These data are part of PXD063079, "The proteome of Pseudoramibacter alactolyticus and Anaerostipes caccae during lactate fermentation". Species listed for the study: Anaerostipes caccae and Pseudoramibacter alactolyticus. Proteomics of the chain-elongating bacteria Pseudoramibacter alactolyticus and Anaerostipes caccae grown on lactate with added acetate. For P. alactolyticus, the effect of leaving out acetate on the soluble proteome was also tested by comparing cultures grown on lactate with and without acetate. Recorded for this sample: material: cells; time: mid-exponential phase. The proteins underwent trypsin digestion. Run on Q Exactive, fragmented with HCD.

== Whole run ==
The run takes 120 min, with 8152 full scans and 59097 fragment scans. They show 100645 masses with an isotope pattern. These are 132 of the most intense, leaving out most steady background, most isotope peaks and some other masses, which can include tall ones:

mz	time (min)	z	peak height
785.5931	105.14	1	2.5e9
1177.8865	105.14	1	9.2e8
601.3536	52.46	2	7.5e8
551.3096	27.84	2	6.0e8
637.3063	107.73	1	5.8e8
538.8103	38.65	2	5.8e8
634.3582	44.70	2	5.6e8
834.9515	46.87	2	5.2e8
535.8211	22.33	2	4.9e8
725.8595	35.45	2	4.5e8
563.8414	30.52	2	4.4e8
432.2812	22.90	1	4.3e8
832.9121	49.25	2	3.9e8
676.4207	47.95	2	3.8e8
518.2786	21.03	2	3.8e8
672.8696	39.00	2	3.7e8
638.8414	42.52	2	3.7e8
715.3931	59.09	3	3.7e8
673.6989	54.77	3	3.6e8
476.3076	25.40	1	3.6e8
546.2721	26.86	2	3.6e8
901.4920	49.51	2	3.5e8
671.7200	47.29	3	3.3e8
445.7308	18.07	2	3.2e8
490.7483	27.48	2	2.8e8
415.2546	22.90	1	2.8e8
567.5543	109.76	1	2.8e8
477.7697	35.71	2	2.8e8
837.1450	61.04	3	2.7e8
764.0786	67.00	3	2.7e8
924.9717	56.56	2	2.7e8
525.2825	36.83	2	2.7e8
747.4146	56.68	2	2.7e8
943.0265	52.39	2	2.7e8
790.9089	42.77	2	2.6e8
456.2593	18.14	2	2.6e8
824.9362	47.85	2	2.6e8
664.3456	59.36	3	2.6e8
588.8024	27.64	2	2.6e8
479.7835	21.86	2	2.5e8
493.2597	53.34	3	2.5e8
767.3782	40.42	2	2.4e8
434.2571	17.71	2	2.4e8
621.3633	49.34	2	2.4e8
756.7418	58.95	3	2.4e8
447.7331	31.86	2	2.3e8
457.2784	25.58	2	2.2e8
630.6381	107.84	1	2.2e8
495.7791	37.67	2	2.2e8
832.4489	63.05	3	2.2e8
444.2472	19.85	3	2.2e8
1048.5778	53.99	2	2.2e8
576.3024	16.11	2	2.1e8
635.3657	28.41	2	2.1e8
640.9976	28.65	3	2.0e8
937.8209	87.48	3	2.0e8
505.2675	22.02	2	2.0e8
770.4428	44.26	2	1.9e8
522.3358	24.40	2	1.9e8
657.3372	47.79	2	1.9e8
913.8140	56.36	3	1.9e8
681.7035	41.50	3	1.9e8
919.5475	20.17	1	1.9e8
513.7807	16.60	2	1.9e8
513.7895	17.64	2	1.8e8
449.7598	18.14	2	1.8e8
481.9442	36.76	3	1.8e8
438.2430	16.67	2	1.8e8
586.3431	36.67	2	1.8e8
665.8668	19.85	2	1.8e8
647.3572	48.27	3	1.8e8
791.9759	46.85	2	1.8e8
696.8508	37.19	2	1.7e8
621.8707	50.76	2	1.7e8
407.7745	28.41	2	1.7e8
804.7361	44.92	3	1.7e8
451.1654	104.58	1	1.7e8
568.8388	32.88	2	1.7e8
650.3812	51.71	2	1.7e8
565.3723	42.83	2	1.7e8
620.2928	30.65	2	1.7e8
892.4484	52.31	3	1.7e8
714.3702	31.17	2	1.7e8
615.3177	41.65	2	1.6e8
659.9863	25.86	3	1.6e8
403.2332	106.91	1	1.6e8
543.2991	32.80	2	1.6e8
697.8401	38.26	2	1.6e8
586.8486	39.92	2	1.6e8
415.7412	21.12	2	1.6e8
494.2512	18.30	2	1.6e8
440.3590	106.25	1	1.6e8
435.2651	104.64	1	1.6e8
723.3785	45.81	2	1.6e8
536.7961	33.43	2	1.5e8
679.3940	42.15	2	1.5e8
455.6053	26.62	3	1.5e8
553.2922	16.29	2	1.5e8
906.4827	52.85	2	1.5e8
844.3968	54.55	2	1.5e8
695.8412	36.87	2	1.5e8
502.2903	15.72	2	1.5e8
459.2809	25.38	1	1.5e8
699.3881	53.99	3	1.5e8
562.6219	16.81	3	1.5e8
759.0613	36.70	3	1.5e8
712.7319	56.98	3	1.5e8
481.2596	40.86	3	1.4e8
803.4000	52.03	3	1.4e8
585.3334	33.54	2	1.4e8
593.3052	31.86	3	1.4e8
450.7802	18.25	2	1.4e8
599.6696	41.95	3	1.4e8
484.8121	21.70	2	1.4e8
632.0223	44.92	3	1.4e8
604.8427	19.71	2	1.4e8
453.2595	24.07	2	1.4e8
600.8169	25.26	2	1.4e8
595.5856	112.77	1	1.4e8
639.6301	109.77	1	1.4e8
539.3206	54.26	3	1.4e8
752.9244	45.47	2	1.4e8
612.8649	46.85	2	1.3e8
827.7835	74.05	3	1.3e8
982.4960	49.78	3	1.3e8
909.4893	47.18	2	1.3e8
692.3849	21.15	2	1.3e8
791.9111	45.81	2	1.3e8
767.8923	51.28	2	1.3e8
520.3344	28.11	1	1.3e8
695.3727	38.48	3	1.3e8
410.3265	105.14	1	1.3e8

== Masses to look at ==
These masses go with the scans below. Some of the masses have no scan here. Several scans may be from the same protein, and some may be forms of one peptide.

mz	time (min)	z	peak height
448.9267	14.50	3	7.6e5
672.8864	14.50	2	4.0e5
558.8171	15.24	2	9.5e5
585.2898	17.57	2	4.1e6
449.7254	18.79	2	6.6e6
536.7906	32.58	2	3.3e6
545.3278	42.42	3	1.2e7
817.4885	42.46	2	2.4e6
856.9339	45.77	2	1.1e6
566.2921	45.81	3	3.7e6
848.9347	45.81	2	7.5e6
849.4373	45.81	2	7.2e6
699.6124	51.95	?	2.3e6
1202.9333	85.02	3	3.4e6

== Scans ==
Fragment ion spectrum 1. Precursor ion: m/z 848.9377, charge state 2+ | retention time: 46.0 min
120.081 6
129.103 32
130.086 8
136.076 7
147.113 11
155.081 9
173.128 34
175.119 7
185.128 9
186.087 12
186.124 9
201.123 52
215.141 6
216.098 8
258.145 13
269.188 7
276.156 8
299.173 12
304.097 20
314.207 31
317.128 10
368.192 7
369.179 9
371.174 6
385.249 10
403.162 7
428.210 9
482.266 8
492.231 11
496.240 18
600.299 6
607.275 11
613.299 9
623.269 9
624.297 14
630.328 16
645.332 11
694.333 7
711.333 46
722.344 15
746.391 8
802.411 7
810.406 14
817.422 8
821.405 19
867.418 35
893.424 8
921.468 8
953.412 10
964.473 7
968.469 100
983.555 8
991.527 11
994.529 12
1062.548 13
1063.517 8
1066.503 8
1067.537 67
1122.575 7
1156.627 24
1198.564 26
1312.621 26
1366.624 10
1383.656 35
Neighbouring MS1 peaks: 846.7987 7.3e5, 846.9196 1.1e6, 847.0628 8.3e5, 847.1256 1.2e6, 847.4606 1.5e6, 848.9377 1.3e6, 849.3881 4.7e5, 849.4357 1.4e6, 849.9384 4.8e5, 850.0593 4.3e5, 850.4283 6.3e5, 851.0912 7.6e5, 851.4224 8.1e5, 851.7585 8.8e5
Likeliest peptide: SLIANMVTGVSQGYEK (0.99)
Fragment ions:
- y9, 968.469
- y10, 1067.537
- b2, 201.123
- y6, 711.333
- y8, 867.418
- y13, 1383.656
- a2, 173.128
- y1-H2O, 129.103
- b3, 314.207
- y12, 1312.621
- y4, 496.240
- b6, 630.328
- y5, 624.297
- y7, 810.406
- y2-H2O, 258.145
- AN internal, 186.087
- IAN internal, 299.173
- y1, 147.113
- y5-NH3, 607.275
- b4, 385.249
- ANM internal, 317.128
- y13-NH3, 1366.624
- IA internal, 185.128
- b6-NH3, 613.299
- y1-NH3, 130.086
- b5-NH3, 482.266
- SQ internal, 216.098
- y2, 276.156
- Imm-Y, 136.076

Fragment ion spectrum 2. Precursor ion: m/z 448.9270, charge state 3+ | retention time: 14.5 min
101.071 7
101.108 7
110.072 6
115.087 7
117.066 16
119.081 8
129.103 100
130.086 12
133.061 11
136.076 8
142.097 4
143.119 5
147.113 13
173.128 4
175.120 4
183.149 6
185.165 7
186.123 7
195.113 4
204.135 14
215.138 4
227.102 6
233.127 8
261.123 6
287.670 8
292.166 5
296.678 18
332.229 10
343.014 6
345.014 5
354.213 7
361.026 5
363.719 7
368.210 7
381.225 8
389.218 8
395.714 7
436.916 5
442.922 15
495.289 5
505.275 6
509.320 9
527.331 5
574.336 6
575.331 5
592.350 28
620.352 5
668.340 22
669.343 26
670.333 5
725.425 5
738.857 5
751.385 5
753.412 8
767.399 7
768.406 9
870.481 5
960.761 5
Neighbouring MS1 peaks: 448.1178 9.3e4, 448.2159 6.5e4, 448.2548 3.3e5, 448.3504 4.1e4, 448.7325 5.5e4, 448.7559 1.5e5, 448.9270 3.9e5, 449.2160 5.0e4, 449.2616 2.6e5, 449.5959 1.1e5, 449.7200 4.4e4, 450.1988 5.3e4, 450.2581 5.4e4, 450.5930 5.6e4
Likeliest peptide: ELRKPEPYKGK (0.99)
Fragment ions:
- y1-H2O, 129.103
- y5, 592.350
- y5²⁺, 296.678
- prec-H2O³⁺, 442.922
- y2, 204.135
- y1, 147.113
- y1-NH3, 130.086
- y3, 332.229
- b4-H2O, 509.320
- b6, 753.412
- b3-H2O, 381.225
- PYK internal, 389.218
- Imm-Y, 136.076
- y2-H2O, 186.123
- b6-H2O²⁺, 368.210
- Imm-K, 101.108
- y4, 495.289
- b4, 527.331
- a2, 215.138

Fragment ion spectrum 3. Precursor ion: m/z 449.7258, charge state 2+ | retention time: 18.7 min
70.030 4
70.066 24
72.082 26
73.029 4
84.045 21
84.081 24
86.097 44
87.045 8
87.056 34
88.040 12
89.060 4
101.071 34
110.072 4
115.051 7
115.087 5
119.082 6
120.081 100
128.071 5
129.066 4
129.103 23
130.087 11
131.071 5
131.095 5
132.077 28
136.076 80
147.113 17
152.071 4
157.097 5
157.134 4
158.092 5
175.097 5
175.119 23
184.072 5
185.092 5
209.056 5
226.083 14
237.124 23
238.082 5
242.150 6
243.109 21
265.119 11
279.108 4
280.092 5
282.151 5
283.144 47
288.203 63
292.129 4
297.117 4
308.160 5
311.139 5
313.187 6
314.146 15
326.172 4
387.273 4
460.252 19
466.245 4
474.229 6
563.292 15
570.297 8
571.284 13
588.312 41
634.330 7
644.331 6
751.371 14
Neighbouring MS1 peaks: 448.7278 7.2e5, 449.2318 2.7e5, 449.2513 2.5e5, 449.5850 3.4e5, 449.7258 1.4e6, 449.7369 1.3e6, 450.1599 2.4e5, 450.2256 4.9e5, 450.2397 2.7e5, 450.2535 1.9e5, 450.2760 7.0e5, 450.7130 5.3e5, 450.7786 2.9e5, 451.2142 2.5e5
Likeliest peptide: FYQGDLR (0.98)
Fragment ions:
- Imm-F, 120.081
- Imm-Y, 136.076
- y2, 288.203
- a2, 283.144
- Imm-L/I, 86.097
- y5, 588.312
- Imm-Q, 101.071
- y1, 175.119
- Imm-Q-NH3, 84.045
- y4, 460.252
- y6, 751.371
- y5-NH3, 571.284
- Imm-D, 88.040
- y5-H2O, 570.297
- y1-NH3, 158.092
- b2, 311.139
- YQ internal, 292.129

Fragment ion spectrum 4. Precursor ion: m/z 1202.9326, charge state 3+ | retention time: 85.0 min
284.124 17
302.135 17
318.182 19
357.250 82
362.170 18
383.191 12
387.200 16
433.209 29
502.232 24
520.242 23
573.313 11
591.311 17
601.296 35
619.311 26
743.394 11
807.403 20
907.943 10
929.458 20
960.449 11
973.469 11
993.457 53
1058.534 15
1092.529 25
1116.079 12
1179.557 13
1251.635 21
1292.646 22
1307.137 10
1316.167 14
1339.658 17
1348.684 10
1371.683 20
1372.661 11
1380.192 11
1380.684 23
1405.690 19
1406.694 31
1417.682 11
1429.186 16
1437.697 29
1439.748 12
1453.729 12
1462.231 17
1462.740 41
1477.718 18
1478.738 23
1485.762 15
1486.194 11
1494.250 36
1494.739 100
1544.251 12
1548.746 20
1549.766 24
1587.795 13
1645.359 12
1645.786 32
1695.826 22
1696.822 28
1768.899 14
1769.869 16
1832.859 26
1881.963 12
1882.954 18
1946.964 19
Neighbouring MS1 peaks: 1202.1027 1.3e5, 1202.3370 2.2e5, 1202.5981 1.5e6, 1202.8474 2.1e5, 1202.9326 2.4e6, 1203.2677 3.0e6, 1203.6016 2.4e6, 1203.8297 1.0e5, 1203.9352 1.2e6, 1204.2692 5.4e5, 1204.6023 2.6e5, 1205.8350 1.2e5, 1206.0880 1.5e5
Likeliest peptide: AFVDSVLDQETGIDAVIHFAANSLVGESM[+15.9949]TDPLK via the M+1 peak (0.98)
Fragment ions:
- y3, 357.250
- y9, 993.457
- y28-CH4SO²⁺ M+1, 1462.740
- y28²⁺, 1494.250
- b6-H2O, 601.296
- y13, 1406.694
- b4, 433.209
- y27²⁺, 1437.697
- y16 M+1, 1696.822
- y17, 1832.859
- b6, 619.311
- y10, 1092.529
- b5-H2O, 502.232
- b5, 520.242
- y26²⁺ M+1, 1380.684
- y12, 1292.646
- y16, 1695.826
- y24²⁺, 1251.635
- y9-CH4SO, 929.458
- y7, 807.403
- y26-NH3²⁺, 1371.683
- y15, 1548.746
- y27-CH4SO²⁺, 1405.690
- b3, 318.182
- y18-CH4SO M+1, 1882.954
- FVD internal, 362.170
- y14, 1477.718
- VDS-H2O internal, 284.124
- VDS internal, 302.135
- y28-CH4SO²⁺, 1462.231
- a6, 591.311
- y27-NH3²⁺, 1429.186
- y20²⁺, 1058.534
- y17-CH4SO, 1768.899
- y25²⁺, 1316.167
- y18-CH4SO, 1881.963
- y26²⁺, 1380.192
- y7-CH4SO, 743.394
- y5, 573.313
- y17-H2O²⁺, 907.943
- y25-H2O²⁺, 1307.137

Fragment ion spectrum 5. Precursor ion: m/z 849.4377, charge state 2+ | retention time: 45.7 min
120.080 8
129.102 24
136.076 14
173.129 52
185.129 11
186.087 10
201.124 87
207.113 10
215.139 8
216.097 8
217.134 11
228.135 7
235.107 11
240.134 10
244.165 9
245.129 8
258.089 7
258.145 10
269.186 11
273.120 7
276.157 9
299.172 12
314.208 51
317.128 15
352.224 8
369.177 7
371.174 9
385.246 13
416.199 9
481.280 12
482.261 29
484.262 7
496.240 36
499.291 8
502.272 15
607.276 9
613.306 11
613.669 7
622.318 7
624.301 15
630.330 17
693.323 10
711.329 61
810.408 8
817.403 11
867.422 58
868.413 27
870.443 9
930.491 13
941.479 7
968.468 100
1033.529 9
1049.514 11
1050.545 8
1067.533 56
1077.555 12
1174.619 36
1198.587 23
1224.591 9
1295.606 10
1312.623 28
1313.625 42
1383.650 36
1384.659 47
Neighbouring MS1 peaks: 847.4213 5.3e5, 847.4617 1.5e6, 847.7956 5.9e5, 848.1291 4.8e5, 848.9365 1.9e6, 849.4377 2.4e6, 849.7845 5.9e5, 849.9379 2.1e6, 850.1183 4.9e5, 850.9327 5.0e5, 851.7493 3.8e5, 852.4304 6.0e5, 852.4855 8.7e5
Likeliest peptide: SLIANMVTGVSQGYEK via the M+1 peak (0.99)
Fragment ions:
- y9, 968.468
- b2, 201.124
- y6, 711.329
- y8, 867.422
- y10, 1067.533
- a2, 173.129
- b3, 314.208
- y13 M+1, 1384.659
- y12 M+1, 1313.625
- y13, 1383.650
- y4, 496.240
- b5-NH3, 482.261
- y12, 1312.623
- y1-H2O, 129.102
- y11, 1198.587
- b6, 630.330
- ANM internal, 317.128
- y5, 624.301
- Imm-Y, 136.076
- b4, 385.246
- b5-H2O, 481.280
- IAN internal, 299.172
- b6-NH3, 613.306
- y10-H2O, 1049.514
- IA internal, 185.129
- AN internal, 186.087
- y6-H2O, 693.323
- y2-H2O, 258.145
- y12-NH3, 1295.606
- y2, 276.157
- b9-NH3, 870.443
- ANMV internal, 416.199
- y5-NH3, 607.276
- y7, 810.408
- SQ internal, 216.097
- b5, 499.291
- SQG internal, 273.120

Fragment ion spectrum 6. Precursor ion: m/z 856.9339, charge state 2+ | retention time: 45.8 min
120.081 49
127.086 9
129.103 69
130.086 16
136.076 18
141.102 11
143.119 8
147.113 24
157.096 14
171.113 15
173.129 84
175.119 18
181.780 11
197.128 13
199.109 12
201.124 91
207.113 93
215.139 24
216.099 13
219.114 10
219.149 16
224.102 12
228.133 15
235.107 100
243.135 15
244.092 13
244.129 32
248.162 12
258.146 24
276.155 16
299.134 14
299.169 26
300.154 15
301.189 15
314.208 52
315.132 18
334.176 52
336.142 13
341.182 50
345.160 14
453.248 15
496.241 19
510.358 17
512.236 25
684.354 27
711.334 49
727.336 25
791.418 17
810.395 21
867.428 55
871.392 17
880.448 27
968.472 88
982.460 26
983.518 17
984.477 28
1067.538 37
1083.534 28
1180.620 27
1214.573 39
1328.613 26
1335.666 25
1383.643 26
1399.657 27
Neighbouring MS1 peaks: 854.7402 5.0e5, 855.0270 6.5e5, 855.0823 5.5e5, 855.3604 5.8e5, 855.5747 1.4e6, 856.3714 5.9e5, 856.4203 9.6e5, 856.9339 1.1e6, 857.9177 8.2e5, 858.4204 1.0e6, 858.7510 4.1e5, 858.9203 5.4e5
Against scan 1, the neutral mass is about 15.99 Da heavier. The peaks in common include scan 1's y1, y2, y4, y6, y7, y8, y9 and y10. Shifted by that mass: scan 1's y12 to 1328.613, y13 to 1399.657.
Likeliest peptide: SLIANM[+15.9949]VTGVSQGYEK (0.99)
Fragment ions:
- b2, 201.124
- y9, 968.472
- a2, 173.129
- y1-H2O, 129.103
- y8, 867.428
- b3, 314.208
- y6, 711.334
- y11, 1214.573
- y10, 1067.538
- GVS internal, 244.129
- y13, 1399.657
- y12, 1328.613
- IAN internal, 299.169
- y2-H2O, 258.146
- y1, 147.113
- y7, 810.395
- y4, 496.241
- Imm-Y, 136.076
- y1-NH3, 130.086
- y2, 276.155

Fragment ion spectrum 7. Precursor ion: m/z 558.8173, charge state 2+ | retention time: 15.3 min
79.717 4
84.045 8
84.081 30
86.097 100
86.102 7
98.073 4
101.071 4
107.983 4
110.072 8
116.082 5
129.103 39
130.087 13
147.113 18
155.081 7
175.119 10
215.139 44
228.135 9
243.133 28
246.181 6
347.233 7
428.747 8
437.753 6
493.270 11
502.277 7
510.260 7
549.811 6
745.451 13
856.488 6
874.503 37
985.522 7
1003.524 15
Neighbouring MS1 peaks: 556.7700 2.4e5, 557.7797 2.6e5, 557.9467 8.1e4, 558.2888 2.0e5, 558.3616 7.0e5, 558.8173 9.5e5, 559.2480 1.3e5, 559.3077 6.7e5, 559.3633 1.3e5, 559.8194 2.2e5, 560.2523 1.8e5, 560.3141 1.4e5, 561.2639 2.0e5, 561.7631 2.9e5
Likeliest peptide: IEEGNKVTVK (0.99)
Fragment ions:
- Imm-L/I, 86.097
- a2, 215.139
- y1-H2O, 129.103
- y8, 874.503
- Imm-K-NH3, 84.081
- b2, 243.133
- y1, 147.113
- y9, 1003.524
- y1-NH3, 130.087
- y7, 745.451
- y9-H2O²⁺, 493.270
- y8-H2O²⁺, 428.747
- Imm-E-H2O, 84.045
- y9²⁺, 502.277
- y3, 347.233
- y9-H2O, 985.522
- y2, 246.181
- y8²⁺, 437.753
- y8-H2O, 856.488
- prec-H2O²⁺, 549.811

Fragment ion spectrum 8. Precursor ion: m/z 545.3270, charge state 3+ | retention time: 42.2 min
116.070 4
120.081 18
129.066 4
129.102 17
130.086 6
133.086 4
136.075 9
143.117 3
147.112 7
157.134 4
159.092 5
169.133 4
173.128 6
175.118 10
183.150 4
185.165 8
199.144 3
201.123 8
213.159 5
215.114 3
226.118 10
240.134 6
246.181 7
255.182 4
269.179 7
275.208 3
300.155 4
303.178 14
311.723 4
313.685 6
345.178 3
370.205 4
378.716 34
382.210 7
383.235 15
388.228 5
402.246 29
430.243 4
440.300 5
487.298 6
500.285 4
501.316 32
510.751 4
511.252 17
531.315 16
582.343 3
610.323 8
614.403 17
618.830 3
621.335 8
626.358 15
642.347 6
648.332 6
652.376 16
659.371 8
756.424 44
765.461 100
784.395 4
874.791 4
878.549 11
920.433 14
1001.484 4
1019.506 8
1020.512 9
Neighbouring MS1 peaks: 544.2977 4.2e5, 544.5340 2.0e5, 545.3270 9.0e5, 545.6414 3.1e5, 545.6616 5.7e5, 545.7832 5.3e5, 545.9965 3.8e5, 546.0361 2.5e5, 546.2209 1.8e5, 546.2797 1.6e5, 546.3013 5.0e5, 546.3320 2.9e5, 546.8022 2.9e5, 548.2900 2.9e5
Likeliest peptide: IGRLPIDIPQGVEVK (0.98)
Fragment ions:
- b7, 765.461
- y7, 756.424
- y7²⁺, 378.716
- y1-H2O, 129.102
- PQGVE internal, 511.252
- y5, 531.315
- b7²⁺, 383.235
- b8, 878.549
- PQ internal, 226.118
- y6, 659.371
- PQGVEV internal, 610.323
- PQGV internal, 382.210
- b5²⁺, 269.179
- y2, 246.181
- y1, 147.112
- y6-NH3, 642.347
- y1-NH3, 130.086
- b4, 440.300
- y7-NH3²⁺, 370.205
- a2, 143.117
Likely interfering peptide: EKFIESADVLVVAGR/3 at m/z 544.97, with y1 175.118, y3 303.178, y4 402.246, y5 501.316, b8 920.433, b9 1019.506

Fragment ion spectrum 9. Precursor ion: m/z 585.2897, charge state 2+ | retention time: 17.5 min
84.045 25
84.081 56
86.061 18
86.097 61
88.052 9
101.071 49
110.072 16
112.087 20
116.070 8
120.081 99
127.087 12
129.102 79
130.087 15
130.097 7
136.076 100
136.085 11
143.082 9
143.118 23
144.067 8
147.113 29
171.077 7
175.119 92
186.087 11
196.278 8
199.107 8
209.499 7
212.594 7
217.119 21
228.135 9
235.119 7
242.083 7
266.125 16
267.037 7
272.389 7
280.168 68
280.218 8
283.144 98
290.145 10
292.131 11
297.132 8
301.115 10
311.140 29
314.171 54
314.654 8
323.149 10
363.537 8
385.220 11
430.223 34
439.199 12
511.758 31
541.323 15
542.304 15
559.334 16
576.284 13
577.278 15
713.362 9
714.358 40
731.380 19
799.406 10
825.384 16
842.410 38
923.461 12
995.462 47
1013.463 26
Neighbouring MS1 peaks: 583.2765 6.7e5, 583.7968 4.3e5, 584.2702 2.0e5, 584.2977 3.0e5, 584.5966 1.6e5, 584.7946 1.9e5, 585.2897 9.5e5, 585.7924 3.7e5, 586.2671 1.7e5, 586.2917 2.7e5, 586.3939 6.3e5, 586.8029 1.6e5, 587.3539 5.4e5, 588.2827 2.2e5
Against scan 3, this peptide measures about 271.13 Da heavier. The peaks in common include that scan's b2 and y1. Moved by the same mass: that scan's y2 to 559.334 (y4 here), y4 to 731.380 (y6 here).
Likeliest peptide: FYQGDLRDR (0.99)
Fragment ions:
- Imm-Y, 136.076
- Imm-F, 120.081
- a2, 283.144
- y1, 175.119
- y4²⁺, 280.168
- Imm-L/I, 86.097
- Imm-Q, 101.071
- b8, 995.462
- y6-NH3, 714.358
- y7-NH3, 842.410
- y7²⁺, 430.223
- y8²⁺, 511.758
- b2, 311.140
- Imm-Q-NH3, 84.045
- Imm-R-NH3, 112.087
- y6, 731.380
- y4, 559.334
- y4-H2O, 541.323
- y4-NH3, 542.304
- prec-H2O²⁺, 576.284
- b3, 439.199
- DLR internal, 385.220
- YQ internal, 292.131
- QG internal, 186.087
- QGD internal, 301.115
- y2, 290.145
- y6-H2O, 713.362

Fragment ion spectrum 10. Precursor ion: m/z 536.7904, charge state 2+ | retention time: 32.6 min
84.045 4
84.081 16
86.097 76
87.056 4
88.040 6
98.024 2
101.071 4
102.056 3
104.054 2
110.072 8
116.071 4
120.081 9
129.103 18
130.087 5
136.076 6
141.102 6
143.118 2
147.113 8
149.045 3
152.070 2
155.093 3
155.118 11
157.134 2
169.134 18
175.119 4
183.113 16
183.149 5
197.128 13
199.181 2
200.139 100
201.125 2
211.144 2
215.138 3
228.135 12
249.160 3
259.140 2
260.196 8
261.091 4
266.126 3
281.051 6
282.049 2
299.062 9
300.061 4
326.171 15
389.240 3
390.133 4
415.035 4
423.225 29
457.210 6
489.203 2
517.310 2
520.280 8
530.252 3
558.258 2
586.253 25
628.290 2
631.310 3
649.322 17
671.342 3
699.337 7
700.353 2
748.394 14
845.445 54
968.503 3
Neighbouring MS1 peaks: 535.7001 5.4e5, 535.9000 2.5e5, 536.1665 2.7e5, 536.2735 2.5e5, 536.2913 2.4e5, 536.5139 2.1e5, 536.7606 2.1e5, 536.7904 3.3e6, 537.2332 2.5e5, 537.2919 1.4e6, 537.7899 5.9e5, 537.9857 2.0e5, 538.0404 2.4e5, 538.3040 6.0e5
Likeliest peptide: NLPVEMEIK (0.99)
Fragment ions:
- a2, 200.139
- Imm-L/I, 86.097
- y7, 845.445
- y7²⁺, 423.225
- PVEME internal, 586.253
- y1-H2O, 129.103
- PV-CO internal, 169.134
- y5, 649.322
- Imm-K-NH3, 84.081
- PVE internal, 326.171
- y6, 748.394
- PV internal, 197.128
- b2, 228.135
- y2, 260.196
- y1, 147.113
- y4, 520.280
- PVEMEI internal, 699.337
- PVEM internal, 457.210
- y1-NH3, 130.087
- LP-CO internal, 183.149
- EM internal, 261.091
- EME internal, 390.133
- a1, 87.056
- Imm-E-H2O, 84.045
- y5-H2O, 631.310
- y3, 389.240
- Imm-E, 102.056
- LP internal, 211.144
- VEME internal, 489.203
- Imm-M, 104.054

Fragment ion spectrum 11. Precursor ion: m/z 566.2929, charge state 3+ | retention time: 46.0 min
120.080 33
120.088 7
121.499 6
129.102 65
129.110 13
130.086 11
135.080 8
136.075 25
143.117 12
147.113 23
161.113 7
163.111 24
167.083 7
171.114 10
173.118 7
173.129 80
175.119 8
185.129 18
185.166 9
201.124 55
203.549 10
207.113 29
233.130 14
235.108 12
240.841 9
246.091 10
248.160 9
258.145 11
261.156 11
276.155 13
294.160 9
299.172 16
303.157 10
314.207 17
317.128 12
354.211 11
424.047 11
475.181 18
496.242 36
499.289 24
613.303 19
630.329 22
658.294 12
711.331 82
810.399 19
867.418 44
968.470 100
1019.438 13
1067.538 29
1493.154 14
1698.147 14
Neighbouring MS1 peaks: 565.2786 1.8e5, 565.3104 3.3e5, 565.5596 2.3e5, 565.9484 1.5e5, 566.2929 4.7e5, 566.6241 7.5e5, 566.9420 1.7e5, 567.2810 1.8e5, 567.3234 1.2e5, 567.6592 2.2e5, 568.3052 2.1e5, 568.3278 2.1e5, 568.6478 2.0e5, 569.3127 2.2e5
Same neutral mass as scan 1, in a different charge state and at about the same time. The peaks in common include that scan's y1, y2, y4, y6, y7, y8, y9 and y10.
Likeliest peptide: SLIANMVTGVSQGYEK (0.99)
Fragment ions:
- y9, 968.470
- y6, 711.331
- a2, 173.129
- y1-H2O, 129.102
- b2, 201.124
- y8, 867.418
- y4, 496.242
- y10, 1067.538
- Imm-Y, 136.075
- b5, 499.289
- y1, 147.113
- b6, 630.329
- b6-NH3, 613.303
- y7, 810.399
- IA internal, 185.129
- b3, 314.207
- IAN internal, 299.172
- y2, 276.155
- ANM internal, 317.128
- y2-H2O, 258.145
- y1-NH3, 130.086
- NM internal, 246.091

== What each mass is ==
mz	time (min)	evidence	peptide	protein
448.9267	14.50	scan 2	ELRKPEPYKGK	rplF
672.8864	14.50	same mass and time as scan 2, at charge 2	ELRKPEPYKGK	rplF
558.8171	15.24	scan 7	IEEGNKVTVK	rplF
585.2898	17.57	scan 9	FYQGDLRDR	galE
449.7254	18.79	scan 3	FYQGDLR	galE
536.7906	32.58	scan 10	NLPVEMEIK	rplF
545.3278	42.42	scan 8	IGRLPIDIPQGVEVK	rplF
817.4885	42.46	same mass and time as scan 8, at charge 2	IGRLPIDIPQGVEVK	rplF
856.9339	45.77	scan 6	SLIANM[+15.9949]VTGVSQGYEK	rplF
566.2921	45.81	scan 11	SLIANMVTGVSQGYEK	rplF
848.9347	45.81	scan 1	SLIANMVTGVSQGYEK	rplF
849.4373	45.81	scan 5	SLIANMVTGVSQGYEK via the M+1 peak	rplF
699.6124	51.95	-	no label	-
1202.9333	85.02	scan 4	AFVDSVLDQETGIDAVIHFAANSLVGESM[+15.9949]TDPLK via the M+1 peak	galE

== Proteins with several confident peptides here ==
- Scans 1, 2, 5, 6, 7, 8, 10 and 11: 5 peptides of Large ribosomal subunit protein uL6 (rplF, B0MGV2, Anaerostipes caccae). These scans cover residues 4-28, 37-45, 71-86 and 151-161 of its 180 residues.
- Scans 3, 4 and 9: 3 peptides of UDP-glucose 4-epimerase (galE, B0MBH8, Anaerostipes caccae). These scans cover residues 47-89 of its 245 residues.